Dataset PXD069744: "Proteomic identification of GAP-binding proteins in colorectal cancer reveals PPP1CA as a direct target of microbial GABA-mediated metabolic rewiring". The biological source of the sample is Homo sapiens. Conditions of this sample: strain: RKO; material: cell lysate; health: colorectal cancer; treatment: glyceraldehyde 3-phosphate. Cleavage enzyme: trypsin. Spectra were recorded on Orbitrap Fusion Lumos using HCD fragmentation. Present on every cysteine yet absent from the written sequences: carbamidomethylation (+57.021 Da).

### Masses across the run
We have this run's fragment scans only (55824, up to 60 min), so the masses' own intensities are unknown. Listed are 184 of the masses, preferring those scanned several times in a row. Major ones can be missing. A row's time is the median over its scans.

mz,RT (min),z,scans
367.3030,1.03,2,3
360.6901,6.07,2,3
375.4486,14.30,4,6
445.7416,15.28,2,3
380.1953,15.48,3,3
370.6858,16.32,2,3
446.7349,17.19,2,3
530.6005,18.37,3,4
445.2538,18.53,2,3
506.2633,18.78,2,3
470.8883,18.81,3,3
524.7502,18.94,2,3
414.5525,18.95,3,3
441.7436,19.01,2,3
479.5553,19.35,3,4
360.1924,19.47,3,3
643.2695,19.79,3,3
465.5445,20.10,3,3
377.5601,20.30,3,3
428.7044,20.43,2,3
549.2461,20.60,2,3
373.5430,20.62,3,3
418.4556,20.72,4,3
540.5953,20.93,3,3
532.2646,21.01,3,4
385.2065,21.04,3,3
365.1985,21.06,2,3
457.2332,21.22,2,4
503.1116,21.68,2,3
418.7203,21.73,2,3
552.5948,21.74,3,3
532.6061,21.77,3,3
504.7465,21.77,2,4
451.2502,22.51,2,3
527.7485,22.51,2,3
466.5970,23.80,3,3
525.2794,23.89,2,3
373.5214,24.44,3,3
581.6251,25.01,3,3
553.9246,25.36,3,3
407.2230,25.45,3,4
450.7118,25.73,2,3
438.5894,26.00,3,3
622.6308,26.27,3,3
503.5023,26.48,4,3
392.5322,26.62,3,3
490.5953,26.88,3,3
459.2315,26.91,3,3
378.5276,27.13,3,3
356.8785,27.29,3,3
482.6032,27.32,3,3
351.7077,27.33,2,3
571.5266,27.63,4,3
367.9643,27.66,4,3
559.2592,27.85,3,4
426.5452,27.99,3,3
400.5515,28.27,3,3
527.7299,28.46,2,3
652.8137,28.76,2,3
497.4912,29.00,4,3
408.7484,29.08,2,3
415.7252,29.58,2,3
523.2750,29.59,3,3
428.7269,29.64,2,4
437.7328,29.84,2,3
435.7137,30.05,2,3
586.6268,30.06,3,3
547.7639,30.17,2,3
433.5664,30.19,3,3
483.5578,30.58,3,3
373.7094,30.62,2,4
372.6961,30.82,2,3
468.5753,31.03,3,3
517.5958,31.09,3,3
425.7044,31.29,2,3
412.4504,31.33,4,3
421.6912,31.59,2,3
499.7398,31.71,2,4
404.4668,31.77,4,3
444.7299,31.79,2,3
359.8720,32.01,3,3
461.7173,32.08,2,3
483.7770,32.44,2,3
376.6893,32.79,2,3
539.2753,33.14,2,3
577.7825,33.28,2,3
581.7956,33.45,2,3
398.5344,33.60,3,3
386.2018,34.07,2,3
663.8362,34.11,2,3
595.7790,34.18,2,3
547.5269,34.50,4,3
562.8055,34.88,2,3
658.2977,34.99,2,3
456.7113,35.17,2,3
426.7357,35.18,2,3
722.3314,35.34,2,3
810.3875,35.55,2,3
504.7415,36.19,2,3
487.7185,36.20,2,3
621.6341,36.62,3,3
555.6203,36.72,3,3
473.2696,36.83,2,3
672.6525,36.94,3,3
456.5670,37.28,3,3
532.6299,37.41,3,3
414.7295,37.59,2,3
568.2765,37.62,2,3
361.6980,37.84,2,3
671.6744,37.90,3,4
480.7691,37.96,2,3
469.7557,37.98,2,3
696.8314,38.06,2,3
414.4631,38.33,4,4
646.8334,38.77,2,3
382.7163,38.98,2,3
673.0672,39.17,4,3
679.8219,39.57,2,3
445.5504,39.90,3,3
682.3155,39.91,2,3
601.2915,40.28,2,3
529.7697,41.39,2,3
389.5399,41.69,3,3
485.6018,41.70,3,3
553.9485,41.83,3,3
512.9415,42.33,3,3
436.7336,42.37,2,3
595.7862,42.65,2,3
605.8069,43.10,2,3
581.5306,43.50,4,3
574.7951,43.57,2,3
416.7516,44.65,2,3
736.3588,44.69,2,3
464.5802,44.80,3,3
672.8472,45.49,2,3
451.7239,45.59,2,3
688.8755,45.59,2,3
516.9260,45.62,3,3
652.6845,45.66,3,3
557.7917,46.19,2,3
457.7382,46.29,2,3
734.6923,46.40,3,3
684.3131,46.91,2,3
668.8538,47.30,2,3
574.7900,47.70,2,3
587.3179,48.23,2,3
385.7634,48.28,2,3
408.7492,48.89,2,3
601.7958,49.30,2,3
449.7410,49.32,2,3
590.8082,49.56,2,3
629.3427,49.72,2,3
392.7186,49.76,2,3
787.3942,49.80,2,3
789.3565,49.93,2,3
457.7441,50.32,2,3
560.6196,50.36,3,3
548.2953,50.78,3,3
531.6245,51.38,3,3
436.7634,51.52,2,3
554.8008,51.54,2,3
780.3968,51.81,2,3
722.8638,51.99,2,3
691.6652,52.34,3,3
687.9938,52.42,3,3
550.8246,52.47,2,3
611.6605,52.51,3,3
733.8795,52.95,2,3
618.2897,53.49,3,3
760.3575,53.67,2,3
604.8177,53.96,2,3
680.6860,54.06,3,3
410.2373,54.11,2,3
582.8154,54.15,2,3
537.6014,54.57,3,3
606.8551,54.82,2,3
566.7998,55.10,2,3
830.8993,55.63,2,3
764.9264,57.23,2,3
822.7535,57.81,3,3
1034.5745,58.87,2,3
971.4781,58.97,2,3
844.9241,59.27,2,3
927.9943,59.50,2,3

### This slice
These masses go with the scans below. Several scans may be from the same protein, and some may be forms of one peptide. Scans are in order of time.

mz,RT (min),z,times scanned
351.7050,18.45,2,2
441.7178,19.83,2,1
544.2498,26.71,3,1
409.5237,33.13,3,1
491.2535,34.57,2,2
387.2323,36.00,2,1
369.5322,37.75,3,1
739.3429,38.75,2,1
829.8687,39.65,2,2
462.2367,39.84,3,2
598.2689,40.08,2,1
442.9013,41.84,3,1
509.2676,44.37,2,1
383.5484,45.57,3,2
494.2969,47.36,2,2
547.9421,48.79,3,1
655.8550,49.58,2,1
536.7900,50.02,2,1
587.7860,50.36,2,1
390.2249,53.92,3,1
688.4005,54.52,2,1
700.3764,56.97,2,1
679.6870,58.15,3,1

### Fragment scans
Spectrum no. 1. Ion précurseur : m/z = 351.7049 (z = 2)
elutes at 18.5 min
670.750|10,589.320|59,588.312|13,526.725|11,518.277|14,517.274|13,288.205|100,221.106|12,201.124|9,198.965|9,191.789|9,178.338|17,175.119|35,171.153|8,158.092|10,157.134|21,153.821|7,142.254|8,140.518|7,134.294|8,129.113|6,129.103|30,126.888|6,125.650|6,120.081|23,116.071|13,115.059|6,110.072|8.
Suggested sequence: not identified

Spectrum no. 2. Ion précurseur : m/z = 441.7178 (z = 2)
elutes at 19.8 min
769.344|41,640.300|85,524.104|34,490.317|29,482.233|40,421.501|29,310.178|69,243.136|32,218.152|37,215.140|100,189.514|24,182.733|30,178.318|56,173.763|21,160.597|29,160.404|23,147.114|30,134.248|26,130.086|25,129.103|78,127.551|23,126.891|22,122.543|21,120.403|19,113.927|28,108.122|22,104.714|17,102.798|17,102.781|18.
Suggested sequence: LEASGDYK
Posterior probability: 0.99
Protein: X-ray repair cross-complementing protein 6 (XRCC6, P12956)
Peak assignments:
147.114,y1
310.178,y2
482.233,y4
640.300,y6
769.344,y7
243.136,b2
129.103,y1-18
130.086,y1-17
215.140,a2

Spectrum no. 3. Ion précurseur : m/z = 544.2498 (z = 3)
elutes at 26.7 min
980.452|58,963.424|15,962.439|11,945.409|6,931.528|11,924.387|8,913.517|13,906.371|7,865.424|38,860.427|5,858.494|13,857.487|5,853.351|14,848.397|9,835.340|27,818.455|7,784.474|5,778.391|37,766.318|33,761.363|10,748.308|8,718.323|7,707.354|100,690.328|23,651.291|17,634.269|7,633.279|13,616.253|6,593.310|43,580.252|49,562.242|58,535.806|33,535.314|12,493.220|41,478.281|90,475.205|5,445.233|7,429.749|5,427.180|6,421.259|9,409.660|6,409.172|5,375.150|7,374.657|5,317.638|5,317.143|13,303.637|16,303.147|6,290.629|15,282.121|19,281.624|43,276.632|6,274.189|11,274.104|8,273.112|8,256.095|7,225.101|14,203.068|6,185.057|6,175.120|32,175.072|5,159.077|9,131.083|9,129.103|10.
Suggested sequence: HSGPNSADSANDGFVR
Posterior probability: 0.99
Protein: Heterogeneous nuclear ribonucleoprotein F (HNRNPF, P52597)
Peak assignments:
175.120,y1
274.189,y2
421.259,y3
478.281,y4
593.310,y5
707.354,y6
778.391,y7
865.424,y8
980.452,y9
225.101,b2
282.121,b3
493.220,b5
580.252,b6
290.629,b6^2
651.291,b7
766.318,b8
853.351,b9
427.180,b9^2
924.387,b10
690.328,y6-17
761.363,y7-17
848.397,y8-17
962.439,y9-18
963.424,y9-17
475.205,b5-18
562.242,b6-18
281.624,b6-18^2
633.279,b7-18
634.269,b7-17
317.143,b7-18^2
317.638,b7-17^2
748.308,b8-18
374.657,b8-18^2
375.150,b8-17^2
835.340,b9-18
906.371,b10-18
131.083,internal SA-28
159.077,internal SA
175.072,internal DS-28
185.057,internal DS-18
203.068,internal DS
256.095,internal SAD-18
274.104,internal SAD

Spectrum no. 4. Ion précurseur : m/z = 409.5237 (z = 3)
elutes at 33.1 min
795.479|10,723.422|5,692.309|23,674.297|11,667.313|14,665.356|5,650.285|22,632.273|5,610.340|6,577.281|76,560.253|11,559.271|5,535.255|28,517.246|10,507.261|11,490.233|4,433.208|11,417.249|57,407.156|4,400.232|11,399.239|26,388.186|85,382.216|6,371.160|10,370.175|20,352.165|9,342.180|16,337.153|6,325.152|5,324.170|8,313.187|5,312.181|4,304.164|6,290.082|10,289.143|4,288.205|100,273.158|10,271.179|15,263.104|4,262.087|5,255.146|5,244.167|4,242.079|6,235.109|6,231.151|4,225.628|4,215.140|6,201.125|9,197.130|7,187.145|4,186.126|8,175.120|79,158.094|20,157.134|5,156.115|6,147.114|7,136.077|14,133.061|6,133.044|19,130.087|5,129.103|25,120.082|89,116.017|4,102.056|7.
Suggested sequence: KGSDFDCELR
Posterior probability: 0.99
Protein: Heterogeneous nuclear ribonucleoprotein K (HNRNPK, P61978)
Peak assignments:
175.120,y1
288.205,y2
417.249,y3
577.281,y4
289.143,y4^2
692.309,y5
186.126,b2
273.158,b3
388.186,b4
535.255,b5
650.285,b6
158.094,y1-17
271.179,y2-17
399.239,y3-18
559.271,y4-18
560.253,y4-17
674.297,y5-18
255.146,b3-18
370.175,b4-18
371.160,b4-17
517.246,b5-18
632.273,b6-18
507.261,a5
235.109,internal DF-28
262.087,internal CE-28
263.104,internal DF
290.082,internal CE
102.056,Imm-E
120.082,Imm-F
133.044,Imm-C(cam)

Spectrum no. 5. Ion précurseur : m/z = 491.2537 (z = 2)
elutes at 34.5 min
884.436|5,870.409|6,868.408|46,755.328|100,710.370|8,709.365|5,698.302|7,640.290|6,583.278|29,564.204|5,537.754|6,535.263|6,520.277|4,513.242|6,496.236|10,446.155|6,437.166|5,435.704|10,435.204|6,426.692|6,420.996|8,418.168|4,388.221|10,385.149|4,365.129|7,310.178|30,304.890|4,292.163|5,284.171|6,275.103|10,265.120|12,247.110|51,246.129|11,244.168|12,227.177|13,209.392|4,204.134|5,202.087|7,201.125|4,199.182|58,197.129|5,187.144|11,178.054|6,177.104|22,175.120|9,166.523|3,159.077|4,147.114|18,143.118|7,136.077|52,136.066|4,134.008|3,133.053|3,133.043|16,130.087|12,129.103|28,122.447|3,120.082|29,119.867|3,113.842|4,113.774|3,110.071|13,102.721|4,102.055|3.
Suggested sequence: ILGDSGEYK
Posterior probability: 0.99
Protein: Peptidyl-tRNA hydrolase 2, mitochondrial (PTRH2, Q9Y3E5)
Peak assignments:
147.114,y1
310.178,y2
496.236,y4
583.278,y5
698.302,y6
755.328,y7
868.408,y8
227.177,b2
129.103,y1-18
130.087,y1-17
199.182,a2
437.166,internal SGEY
102.055,Imm-E
136.077,Imm-Y

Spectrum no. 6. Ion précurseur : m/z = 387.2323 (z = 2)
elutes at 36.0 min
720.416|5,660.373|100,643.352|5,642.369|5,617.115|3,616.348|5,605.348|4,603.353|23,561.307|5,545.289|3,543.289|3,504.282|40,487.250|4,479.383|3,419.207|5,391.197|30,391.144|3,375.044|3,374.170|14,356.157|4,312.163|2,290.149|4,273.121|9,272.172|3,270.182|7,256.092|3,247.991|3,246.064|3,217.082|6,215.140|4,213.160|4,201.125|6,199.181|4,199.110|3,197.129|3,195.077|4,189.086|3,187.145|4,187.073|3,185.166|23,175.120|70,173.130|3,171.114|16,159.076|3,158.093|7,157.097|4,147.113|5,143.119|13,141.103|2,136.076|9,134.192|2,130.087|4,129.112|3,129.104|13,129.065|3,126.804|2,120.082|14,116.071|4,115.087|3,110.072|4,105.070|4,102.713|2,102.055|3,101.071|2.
Suggested sequence: IGVITN(deam)R
Posterior probability: 0.99
Protein: Small ribosomal subunit protein eS4, X isoform (RPS4X, P62701)
Peak assignments:
175.120,y1
290.149,y2
391.197,y3
504.282,y4
603.353,y5
660.373,y6
171.114,b2
270.182,b3
158.093,y1-17
273.121,y2-17
374.170,y3-17
487.250,y4-17
642.369,y6-18
643.352,y6-17
143.119,a2
129.104,internal GV-28
157.097,internal GV
185.166,internal VI-28
187.145,internal IT-28
197.129,internal IT-18
213.160,internal VI
215.140,internal IT
217.082,internal TN(deam)

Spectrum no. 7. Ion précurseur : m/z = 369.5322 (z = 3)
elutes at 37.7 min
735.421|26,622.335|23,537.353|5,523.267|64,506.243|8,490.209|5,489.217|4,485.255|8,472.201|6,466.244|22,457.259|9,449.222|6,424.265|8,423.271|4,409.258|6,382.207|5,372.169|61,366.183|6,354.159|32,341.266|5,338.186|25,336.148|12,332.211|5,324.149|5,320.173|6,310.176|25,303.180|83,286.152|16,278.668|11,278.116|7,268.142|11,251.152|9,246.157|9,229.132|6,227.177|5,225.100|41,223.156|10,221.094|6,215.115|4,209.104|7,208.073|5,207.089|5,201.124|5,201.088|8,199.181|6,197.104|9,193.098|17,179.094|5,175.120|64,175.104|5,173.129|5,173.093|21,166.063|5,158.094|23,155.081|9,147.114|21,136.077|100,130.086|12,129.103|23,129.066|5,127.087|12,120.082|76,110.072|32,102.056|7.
Suggested sequence: FSHLVGYGAR
Posterior probability: 0.99
Protein: Mitochondrial intermediate peptidase (MIPEP, Q99797)
Peak assignments:
175.120,y1
246.157,y2
303.180,y3
466.244,y4
523.267,y5
622.335,y6
735.421,y7
372.169,b3
485.255,b4
158.094,y1-17
229.132,y2-17
286.152,y3-17
449.222,y4-17
506.243,y5-17
354.159,b3-18
457.259,a4
129.066,internal GA
193.098,internal GY-28
197.104,internal SH-28
207.089,internal SH-18
221.094,internal GY
223.156,internal HL-28
225.100,internal SH
251.152,internal HL
278.116,internal GYG
320.173,internal SHL-18
338.186,internal SHL
110.072,Imm-H
120.082,Imm-F
136.077,Imm-Y

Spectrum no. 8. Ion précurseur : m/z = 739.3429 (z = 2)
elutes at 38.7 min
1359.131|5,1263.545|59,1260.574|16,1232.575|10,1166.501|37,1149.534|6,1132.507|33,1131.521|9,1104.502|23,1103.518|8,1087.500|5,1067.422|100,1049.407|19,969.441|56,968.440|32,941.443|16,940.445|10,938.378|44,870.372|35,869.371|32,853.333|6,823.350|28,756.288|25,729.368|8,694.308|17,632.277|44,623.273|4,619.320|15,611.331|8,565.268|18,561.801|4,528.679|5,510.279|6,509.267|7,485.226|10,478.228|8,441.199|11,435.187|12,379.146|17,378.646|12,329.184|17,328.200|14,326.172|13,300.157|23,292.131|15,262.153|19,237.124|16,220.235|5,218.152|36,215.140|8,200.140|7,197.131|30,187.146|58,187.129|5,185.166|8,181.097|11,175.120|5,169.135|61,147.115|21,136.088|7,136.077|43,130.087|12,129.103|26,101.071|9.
Suggested sequence: TLPVEDEESSESR
Posterior probability: 0.99
Protein: General transcription factor II-I (GTF2I, P78347)
Peak assignments:
175.120,y1
262.153,y2
478.228,y4
565.268,y5
694.308,y6
823.350,y7
938.378,y8
1067.422,y9
1166.501,y10
1263.545,y11
632.277,y11^2
215.140,b2
1087.500,b10
1049.407,y9-18
623.273,y11-18^2
197.131,b2-18
187.146,a2
326.172,internal PVE
441.199,internal PVED

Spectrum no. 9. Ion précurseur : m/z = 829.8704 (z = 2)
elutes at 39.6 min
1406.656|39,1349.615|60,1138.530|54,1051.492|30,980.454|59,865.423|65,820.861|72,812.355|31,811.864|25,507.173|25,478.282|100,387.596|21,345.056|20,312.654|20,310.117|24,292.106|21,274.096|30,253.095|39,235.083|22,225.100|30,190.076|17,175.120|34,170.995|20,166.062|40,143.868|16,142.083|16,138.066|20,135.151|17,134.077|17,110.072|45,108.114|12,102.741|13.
Compared with scan 3, the neutral mass is about 28.00 Da heavier. The peaks in common include scan 3's y1, y4, y8 and y9. Moved by the same mass: that scan's b2 to 253.095, b3 to 310.117.
Suggested sequence: (fo)-HSGPNSADSANDGFVR
Posterior probability: 0.85
Could also be: anything else (prob. 0.15)
Protein: Heterogeneous nuclear ribonucleoprotein F (HNRNPF, P52597)
Peak assignments:
175.120,y1
478.282,y4
865.423,y8
980.454,y9
1051.492,y10
1138.530,y11
1349.615,y13
1406.656,y14
166.062,b1
253.095,b2
310.117,b3
235.083,b2-18
292.106,b3-18
138.066,a1
225.100,a2
820.861,prec-18^2
110.072,Imm-H

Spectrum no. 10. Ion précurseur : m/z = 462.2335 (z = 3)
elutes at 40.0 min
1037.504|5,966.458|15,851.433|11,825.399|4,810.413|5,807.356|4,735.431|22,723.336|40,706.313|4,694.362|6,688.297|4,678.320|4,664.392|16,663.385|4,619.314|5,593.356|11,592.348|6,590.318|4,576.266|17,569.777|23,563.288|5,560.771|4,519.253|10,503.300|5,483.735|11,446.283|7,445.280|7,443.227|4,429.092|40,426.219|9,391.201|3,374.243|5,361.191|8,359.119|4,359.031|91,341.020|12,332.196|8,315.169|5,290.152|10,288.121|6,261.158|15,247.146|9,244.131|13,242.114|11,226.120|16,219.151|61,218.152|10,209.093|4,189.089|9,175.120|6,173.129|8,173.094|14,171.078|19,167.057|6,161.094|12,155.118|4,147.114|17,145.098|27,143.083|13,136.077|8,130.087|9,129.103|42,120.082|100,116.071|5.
Suggested sequence: FVTADKFDENAK
Posterior probability: 0.99
Protein: Phosphoglycerate kinase 1 (PGK1, P00558)
Peak assignments:
147.114,y1
218.152,y2
332.196,y3
576.266,y5
723.336,y6
851.433,y7
426.219,y7^2
966.458,y8
483.735,y8^2
1037.504,y9
519.253,y9^2
569.777,y10^2
619.314,y11^2
247.146,b2
129.103,y1-18
130.087,y1-17
315.169,y3-17
443.227,y4-18
706.313,y6-17
560.771,y10-18^2
219.151,a2
145.098,internal TA-28
173.094,internal TA
244.131,internal DK
288.121,internal TAD
391.201,internal DKF
120.082,Imm-F

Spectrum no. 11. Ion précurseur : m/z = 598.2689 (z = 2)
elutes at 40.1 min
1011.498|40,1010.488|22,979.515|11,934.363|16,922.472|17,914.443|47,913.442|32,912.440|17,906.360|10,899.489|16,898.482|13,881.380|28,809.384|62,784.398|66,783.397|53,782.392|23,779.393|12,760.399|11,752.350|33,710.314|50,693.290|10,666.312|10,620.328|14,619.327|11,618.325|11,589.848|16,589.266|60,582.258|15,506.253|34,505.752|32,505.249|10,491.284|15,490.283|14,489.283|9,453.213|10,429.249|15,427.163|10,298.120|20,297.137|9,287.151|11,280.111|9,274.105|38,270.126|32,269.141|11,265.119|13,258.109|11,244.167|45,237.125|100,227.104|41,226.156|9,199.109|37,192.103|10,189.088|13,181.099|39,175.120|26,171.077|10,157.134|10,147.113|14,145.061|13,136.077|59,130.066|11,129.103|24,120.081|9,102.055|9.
Suggested sequence: QWEYCGQPK
Posterior probability: 0.99
Protein: Peptidyl-tRNA hydrolase 2, mitochondrial (PTRH2, Q9Y3E5)
Peak assignments:
147.113,y1
244.167,y2
429.249,y4
589.266,y5
752.350,y6
881.380,y7
129.103,y1-18
226.156,y2-18
297.137,b2-18
298.120,b2-17
427.163,b3-17
934.363,b7-18
287.151,a2
102.055,Imm-E
136.077,Imm-Y

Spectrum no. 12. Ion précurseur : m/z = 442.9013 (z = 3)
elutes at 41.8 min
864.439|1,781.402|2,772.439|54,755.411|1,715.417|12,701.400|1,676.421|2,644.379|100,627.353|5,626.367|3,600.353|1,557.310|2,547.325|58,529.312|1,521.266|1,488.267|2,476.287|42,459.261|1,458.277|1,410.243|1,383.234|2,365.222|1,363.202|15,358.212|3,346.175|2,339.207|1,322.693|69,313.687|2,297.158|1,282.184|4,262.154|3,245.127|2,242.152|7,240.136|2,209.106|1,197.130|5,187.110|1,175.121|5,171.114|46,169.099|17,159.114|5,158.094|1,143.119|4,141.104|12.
Suggested sequence: SVVLM(ox)SHLGRPD
Posterior probability: 0.25
Could also be: ASRRTFSTSASR (prob. 0.10); anything else (prob. 0.65)
Protein: Phosphoglycerate kinase 1 (PGK1, P00558), if the peptide is right
Peak assignments, assuming the first:
557.310,y5
781.402,y7
521.266,y9^2
187.110,b2
169.099,b2-18
159.114,a2

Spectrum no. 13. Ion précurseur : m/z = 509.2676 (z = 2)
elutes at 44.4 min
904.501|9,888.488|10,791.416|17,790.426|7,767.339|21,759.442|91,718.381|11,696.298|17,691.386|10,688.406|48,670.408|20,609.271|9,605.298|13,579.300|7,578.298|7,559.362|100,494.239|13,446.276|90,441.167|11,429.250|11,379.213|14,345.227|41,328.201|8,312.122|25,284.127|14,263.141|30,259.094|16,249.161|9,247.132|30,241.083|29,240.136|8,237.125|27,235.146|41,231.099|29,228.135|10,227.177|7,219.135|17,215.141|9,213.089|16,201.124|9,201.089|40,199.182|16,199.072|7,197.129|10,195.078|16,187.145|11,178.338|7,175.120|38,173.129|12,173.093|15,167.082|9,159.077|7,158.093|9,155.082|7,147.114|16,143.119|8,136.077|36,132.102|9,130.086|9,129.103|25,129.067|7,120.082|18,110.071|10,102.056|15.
Suggested sequence: EQ(deam)AELTGLR
Posterior probability: 0.99
Protein: Serine/threonine-protein phosphatase PGAM5, mitochondrial (PGAM5, Q96HS1)
Peak assignments:
175.120,y1
345.227,y3
446.276,y4
559.362,y5
688.406,y6
759.442,y7
888.488,y8
259.094,b2
158.093,y1-17
328.201,y3-17
429.250,y4-17
241.083,b2-18
312.122,b3-18
441.167,b4-18
102.056,a1
231.099,a2
159.077,internal TG
173.093,internal Q(deam)A-28
187.145,internal LT-28
197.129,internal LT-18
201.089,internal Q(deam)A
215.141,internal LT

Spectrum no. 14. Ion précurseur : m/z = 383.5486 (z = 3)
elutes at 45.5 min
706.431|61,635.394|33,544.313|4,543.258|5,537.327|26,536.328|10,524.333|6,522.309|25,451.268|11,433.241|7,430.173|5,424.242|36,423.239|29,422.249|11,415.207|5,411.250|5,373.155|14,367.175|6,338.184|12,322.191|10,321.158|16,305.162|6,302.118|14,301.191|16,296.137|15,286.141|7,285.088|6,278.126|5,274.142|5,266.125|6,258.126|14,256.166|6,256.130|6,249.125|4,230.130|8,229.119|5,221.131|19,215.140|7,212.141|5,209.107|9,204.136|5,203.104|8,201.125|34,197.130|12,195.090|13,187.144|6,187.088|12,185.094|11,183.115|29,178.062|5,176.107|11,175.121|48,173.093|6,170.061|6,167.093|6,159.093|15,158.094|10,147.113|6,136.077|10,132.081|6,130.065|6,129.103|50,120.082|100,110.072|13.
Suggested sequence: FTGHALALYR
Posterior probability: 0.99
Protein: Rab GDP dissociation inhibitor beta (GDI2, P50395) (or a close relative)
Peak assignments:
175.121,y1
338.184,y2
451.268,y3
522.309,y4
635.394,y5
706.431,y6
422.249,y7^2
249.125,b2
158.094,y1-17
321.158,y2-17
305.162,b6-18^2
221.131,a2
167.093,internal GH-28
195.090,internal GH
209.107,internal HA
256.166,internal ALA
266.125,internal GHA
278.126,internal TGH-18
296.137,internal TGH
322.191,internal HAL
367.175,internal TGHA
110.072,Imm-H
120.082,Imm-F
136.077,Imm-Y

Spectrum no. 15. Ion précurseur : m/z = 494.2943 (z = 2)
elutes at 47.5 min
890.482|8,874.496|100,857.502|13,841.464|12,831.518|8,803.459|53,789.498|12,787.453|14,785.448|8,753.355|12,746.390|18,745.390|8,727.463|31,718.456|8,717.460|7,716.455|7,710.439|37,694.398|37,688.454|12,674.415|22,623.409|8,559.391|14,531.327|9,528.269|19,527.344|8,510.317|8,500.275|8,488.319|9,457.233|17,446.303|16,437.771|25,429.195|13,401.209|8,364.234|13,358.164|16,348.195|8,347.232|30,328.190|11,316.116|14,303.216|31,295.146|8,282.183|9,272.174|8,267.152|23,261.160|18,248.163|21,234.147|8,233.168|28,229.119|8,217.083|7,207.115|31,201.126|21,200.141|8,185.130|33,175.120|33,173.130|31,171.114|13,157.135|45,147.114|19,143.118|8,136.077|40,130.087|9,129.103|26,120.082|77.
Suggested sequence: IAEDLVVTK
Posterior probability: 0.99
Protein: Proliferation-associated protein 2G4 (PA2G4, Q9UQ80)
Peak assignments:
147.114,y1
248.163,y2
347.232,y3
446.303,y4
559.391,y5
674.415,y6
803.459,y7
874.496,y8
185.130,b2
129.103,y1-18
130.087,y1-17
785.448,y7-18
157.135,a2
316.116,internal AED
328.190,internal DLV
358.164,internal EDL
457.233,internal EDLV

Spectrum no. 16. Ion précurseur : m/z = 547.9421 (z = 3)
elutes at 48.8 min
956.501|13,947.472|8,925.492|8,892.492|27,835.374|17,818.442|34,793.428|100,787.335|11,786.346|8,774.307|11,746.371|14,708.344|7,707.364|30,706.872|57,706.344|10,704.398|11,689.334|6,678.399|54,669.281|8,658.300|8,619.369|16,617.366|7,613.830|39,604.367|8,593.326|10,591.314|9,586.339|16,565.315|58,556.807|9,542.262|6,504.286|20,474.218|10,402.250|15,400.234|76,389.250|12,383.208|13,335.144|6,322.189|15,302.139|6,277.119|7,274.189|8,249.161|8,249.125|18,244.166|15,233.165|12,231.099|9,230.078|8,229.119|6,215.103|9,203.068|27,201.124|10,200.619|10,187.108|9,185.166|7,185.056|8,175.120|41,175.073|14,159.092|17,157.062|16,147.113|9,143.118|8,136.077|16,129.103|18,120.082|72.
Suggested sequence: DNWNRPICSVPGAR
Posterior probability: 0.99
Protein: Serine palmitoyltransferase 2 (SPTLC2, O15270)
Peak assignments:
175.120,y1
400.234,y4
200.619,y4^2
586.339,y6
746.371,y7
956.501,y9
556.807,y10^2
613.830,y11^2
706.872,y12^2
230.078,b2
383.208,y4-17
669.281,b5-17
335.144,b5-17^2
542.262,prec-17^3
159.092,Imm-W
Likely interfering peptide: SDVDLYQVR [z=2] - b2 203.068, y2 274.189, b3 302.139, y3 402.250, y4 565.315, y5 678.399, y6 793.428, y7 892.492

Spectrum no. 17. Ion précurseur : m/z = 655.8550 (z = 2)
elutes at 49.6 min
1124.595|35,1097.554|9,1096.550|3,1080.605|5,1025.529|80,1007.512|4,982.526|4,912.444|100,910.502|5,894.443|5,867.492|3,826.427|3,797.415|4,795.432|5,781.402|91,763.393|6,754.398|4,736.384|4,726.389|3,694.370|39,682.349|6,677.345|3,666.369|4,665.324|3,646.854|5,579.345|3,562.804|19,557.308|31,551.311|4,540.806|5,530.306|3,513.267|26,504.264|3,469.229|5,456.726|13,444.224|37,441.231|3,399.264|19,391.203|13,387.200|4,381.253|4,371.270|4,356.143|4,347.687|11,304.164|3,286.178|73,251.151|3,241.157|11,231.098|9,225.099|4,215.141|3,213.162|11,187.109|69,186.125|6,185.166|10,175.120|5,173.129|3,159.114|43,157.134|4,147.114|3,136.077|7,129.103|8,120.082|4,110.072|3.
Suggested sequence: SVVLMSHLGRPD
Posterior probability: 0.99
Protein: Phosphoglycerate kinase 1 (PGK1, P00558)
Peak assignments:
231.098,y2
387.200,y3
444.224,y4
557.308,y5
694.370,y6
347.687,y6^2
781.402,y7
391.203,y7^2
912.444,y8
456.726,y8^2
1025.529,y9
513.267,y9^2
1124.595,y10
562.804,y10^2
187.109,b2
286.178,b3
399.264,b4
530.306,b5
754.398,b7
1080.605,b10
540.806,b10^2
677.345,y6-17
763.393,y7-18
1007.512,y9-18
504.264,y9-18^2
381.253,b4-18
736.384,b7-18
159.114,a2
371.270,a4
646.854,prec-18^2
185.166,internal VL-28
213.162,internal VL
225.099,internal SH
251.151,internal HL
356.143,internal MSH
469.229,internal LMSH
110.072,Imm-H

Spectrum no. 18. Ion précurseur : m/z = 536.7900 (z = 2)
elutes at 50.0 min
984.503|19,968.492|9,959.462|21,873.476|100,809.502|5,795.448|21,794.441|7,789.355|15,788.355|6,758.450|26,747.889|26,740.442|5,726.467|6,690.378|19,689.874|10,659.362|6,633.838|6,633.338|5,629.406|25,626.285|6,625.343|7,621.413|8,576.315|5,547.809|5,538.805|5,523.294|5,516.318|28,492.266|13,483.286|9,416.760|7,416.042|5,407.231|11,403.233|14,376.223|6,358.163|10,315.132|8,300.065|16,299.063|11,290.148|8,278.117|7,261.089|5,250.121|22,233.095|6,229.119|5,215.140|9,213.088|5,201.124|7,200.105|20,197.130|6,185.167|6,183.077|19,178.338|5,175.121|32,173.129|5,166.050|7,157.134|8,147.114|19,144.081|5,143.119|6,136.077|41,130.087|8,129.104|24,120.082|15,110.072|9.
Suggested sequence: QADVN(deam)LVNAK
Posterior probability: 0.35
Could also be: QADVNLVN(deam)AK (prob. 0.15); anything else (prob. 0.50)
Protein: D-3-phosphoglycerate dehydrogenase (PHGDH, O43175), if the peptide is right
Peak assignments, assuming the first:
147.114,y1
758.450,y7
873.476,y8
200.105,b2
315.132,b3
129.104,y1-18
130.087,y1-17
201.124,y2-17
183.077,b2-17

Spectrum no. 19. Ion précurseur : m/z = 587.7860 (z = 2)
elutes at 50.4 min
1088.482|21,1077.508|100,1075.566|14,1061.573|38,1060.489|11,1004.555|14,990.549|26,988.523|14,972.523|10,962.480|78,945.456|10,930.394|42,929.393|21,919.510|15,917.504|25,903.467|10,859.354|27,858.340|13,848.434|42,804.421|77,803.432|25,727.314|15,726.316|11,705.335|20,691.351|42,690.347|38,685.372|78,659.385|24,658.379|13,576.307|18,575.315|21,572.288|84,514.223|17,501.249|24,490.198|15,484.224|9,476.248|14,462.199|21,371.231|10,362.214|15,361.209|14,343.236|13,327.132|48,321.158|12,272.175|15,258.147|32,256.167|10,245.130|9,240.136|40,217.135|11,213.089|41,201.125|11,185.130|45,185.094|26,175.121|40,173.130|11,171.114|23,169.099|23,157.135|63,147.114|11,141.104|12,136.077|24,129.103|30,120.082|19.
Suggested sequence: PDNYIAYYR
Posterior probability: 0.99
Protein: DnaJ homolog subfamily C member 3 (DNAJC3, Q13217)
Peak assignments:
175.121,y1
501.249,y3
572.288,y4
685.372,y5
848.434,y6
962.480,y7
1077.508,y8
213.089,b2
327.132,b3
490.198,b4
321.158,y2-17
484.224,y3-17
945.456,y7-17
1060.489,y8-17
185.094,a2
462.199,a4
136.077,Imm-Y

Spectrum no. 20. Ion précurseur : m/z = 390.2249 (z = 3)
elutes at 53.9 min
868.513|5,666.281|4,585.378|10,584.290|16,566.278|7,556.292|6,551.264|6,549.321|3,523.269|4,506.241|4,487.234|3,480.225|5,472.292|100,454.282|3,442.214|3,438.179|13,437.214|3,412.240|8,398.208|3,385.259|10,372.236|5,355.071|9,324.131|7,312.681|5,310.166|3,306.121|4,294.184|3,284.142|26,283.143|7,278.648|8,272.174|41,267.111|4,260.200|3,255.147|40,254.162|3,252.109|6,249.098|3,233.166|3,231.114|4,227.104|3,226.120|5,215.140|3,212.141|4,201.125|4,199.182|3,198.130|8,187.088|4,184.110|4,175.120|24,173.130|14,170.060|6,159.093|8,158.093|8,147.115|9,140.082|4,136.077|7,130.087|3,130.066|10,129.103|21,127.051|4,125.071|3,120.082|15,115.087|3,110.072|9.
Suggested sequence: GN(deam)KPWISLPR
Posterior probability: 0.98
Protein: Small ribosomal subunit protein eS4, X isoform (RPS4X, P62701) (or a close relative)
Peak assignments:
175.120,y1
272.174,y2
385.259,y3
472.292,y4
585.378,y5
868.513,y7
398.208,b4
584.290,b5
158.093,y1-17
254.162,y2-18
255.147,y2-17
454.282,y4-18
283.143,b3-18
566.278,b5-18
556.292,a5
173.130,internal IS-28
201.125,internal IS
284.142,internal PW
412.240,internal KPW
159.093,Imm-W

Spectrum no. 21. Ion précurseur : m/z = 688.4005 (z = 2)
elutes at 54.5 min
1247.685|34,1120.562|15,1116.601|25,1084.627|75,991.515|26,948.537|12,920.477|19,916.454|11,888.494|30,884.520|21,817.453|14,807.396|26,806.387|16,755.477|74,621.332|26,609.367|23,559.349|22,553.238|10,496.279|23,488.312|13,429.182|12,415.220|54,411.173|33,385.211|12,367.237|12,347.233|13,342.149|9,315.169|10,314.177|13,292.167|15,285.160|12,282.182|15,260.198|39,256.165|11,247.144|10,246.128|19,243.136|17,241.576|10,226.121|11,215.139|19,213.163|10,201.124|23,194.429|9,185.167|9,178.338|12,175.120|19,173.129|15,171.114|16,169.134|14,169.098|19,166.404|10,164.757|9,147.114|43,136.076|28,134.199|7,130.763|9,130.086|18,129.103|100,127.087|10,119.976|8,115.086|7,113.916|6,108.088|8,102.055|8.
Suggested sequence: KYSLEPVAVELK
Posterior probability: 0.99
Protein: Phosphoglycerate kinase 1 (PGK1, P00558)
Peak assignments:
147.114,y1
260.198,y2
488.312,y4
559.349,y5
755.477,y7
884.520,y8
1084.627,y10
1247.685,y11
292.167,b2
621.332,b5
817.453,b7
888.494,b8
1116.601,b10
129.103,y1-18
130.086,y1-17
367.237,internal PVAV
496.279,internal PVAVE
609.367,internal PVAVEL
102.055,Imm-E
136.076,Imm-Y

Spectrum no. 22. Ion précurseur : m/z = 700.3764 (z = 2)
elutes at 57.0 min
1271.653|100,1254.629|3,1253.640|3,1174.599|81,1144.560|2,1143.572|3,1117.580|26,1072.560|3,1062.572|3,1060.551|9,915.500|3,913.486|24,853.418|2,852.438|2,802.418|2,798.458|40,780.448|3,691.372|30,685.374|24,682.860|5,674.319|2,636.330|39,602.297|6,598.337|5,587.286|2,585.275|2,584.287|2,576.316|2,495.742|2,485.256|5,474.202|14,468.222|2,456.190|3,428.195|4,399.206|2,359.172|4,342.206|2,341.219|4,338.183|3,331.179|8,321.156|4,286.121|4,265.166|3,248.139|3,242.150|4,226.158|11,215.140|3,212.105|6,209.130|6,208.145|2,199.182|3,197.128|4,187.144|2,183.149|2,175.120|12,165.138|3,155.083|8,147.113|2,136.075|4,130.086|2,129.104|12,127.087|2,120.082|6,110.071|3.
Suggested sequence: KPGGFDISLFYR
Posterior probability: 0.99
Protein: X-ray repair cross-complementing protein 6 (XRCC6, P12956)
Peak assignments:
175.120,y1
338.183,y2
485.256,y3
598.337,y4
685.374,y5
798.458,y6
913.486,y7
1060.551,y8
1117.580,y9
1174.599,y10
1271.653,y11
636.330,y11^2
226.158,b2
602.297,b6
802.418,b8
915.500,b9
1062.572,b10
321.156,y2-17
780.448,y6-18
1253.640,y11-18
1254.629,y11-17
208.145,b2-18
209.130,b2-17
265.166,b3-18
584.287,b6-18
585.275,b6-17
691.372,prec-18^2
127.087,internal PG-28
155.083,internal PG
212.105,internal PGG
359.172,internal PGGF
474.202,internal PGGFD
587.286,internal PGGFDI
120.082,Imm-F
136.075,Imm-Y

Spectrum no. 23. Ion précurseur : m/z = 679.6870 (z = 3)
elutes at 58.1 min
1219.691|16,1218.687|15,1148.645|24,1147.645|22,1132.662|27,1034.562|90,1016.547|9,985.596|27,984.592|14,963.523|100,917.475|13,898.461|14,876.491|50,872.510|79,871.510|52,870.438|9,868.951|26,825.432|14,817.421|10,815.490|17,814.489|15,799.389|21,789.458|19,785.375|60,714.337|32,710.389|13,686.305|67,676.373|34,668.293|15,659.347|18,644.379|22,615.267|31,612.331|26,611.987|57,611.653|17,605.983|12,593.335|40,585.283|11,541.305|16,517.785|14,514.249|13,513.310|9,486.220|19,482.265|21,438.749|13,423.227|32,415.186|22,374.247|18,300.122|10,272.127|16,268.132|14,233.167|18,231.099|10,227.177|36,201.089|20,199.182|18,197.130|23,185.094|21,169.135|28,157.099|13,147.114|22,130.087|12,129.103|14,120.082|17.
Suggested sequence: PSTEAEALASSLMGLFEKR
Posterior probability: 0.75
Could also be: anything else (prob. 0.25)
Protein: Rab GDP dissociation inhibitor beta (GDI2, P50395), if the peptide is right
Peak assignments:
676.373,y12^2
185.094,b2
415.186,b4
486.220,b5
615.267,b6
686.305,b7
799.389,b8
268.132,b3-18
668.293,b7-18
157.099,a2
120.082,Imm-F

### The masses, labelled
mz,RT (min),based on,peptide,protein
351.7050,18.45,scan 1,no label,-
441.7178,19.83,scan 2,LEASGDYK,XRCC6
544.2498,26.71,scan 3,HSGPNSADSANDGFVR,HNRNPF
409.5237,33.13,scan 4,KGSDFDCELR,HNRNPK
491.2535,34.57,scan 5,ILGDSGEYK,PTRH2
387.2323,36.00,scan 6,IGVITN(deam)R,RPS4X
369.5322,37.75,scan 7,FSHLVGYGAR,MIPEP
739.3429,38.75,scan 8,TLPVEDEESSESR,GTF2I
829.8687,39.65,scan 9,(fo)-HSGPNSADSANDGFVR,HNRNPF
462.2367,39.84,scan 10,FVTADKFDENAK,PGK1
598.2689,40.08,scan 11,QWEYCGQPK,PTRH2
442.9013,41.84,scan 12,SVVLM(ox)SHLGRPD (only a guess),"PGK1, if the peptide is right"
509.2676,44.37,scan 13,EQ(deam)AELTGLR,PGAM5
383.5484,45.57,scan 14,FTGHALALYR,GDI2 (or a close relative)
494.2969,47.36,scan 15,IAEDLVVTK,PA2G4
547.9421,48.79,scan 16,DNWNRPICSVPGAR,SPTLC2
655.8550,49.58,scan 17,SVVLMSHLGRPD,PGK1
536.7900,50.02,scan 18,QADVN(deam)LVNAK (only a guess),"PHGDH, if the peptide is right"
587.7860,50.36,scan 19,PDNYIAYYR,DNAJC3
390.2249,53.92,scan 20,GN(deam)KPWISLPR,RPS4X (or a close relative)
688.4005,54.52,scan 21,KYSLEPVAVELK,PGK1
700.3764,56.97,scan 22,KPGGFDISLFYR,XRCC6
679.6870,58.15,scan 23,PSTEAEALASSLMGLFEKR (uncertain),"GDI2, if the peptide is right"

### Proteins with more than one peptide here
- Scans 2 and 22: 2 peptides of X-ray repair cross-complementing protein 6 (XRCC6, P12956). These scans cover residues 24-31 and 207-218 of its 609 residues.
- Scans 5 and 11: 2 peptides of Peptidyl-tRNA hydrolase 2, mitochondrial (PTRH2, Q9Y3E5). These scans cover residues 58-66 and 107-115 of its 179 residues.
- Scans 6 and 20: 2 peptides of Small ribosomal subunit protein eS4, X isoform (RPS4X, P62701). These scans cover residues 192-198 and 231-240 of its 263 residues. 1 of the peptides could also come from a close relative.
- Scans 10, 17 and 21: 3 peptides of Phosphoglycerate kinase 1 (PGK1, P00558). These scans cover residues 57-68, 75-86 and 286-297 of its 417 residues. Scan 12 may belong here too.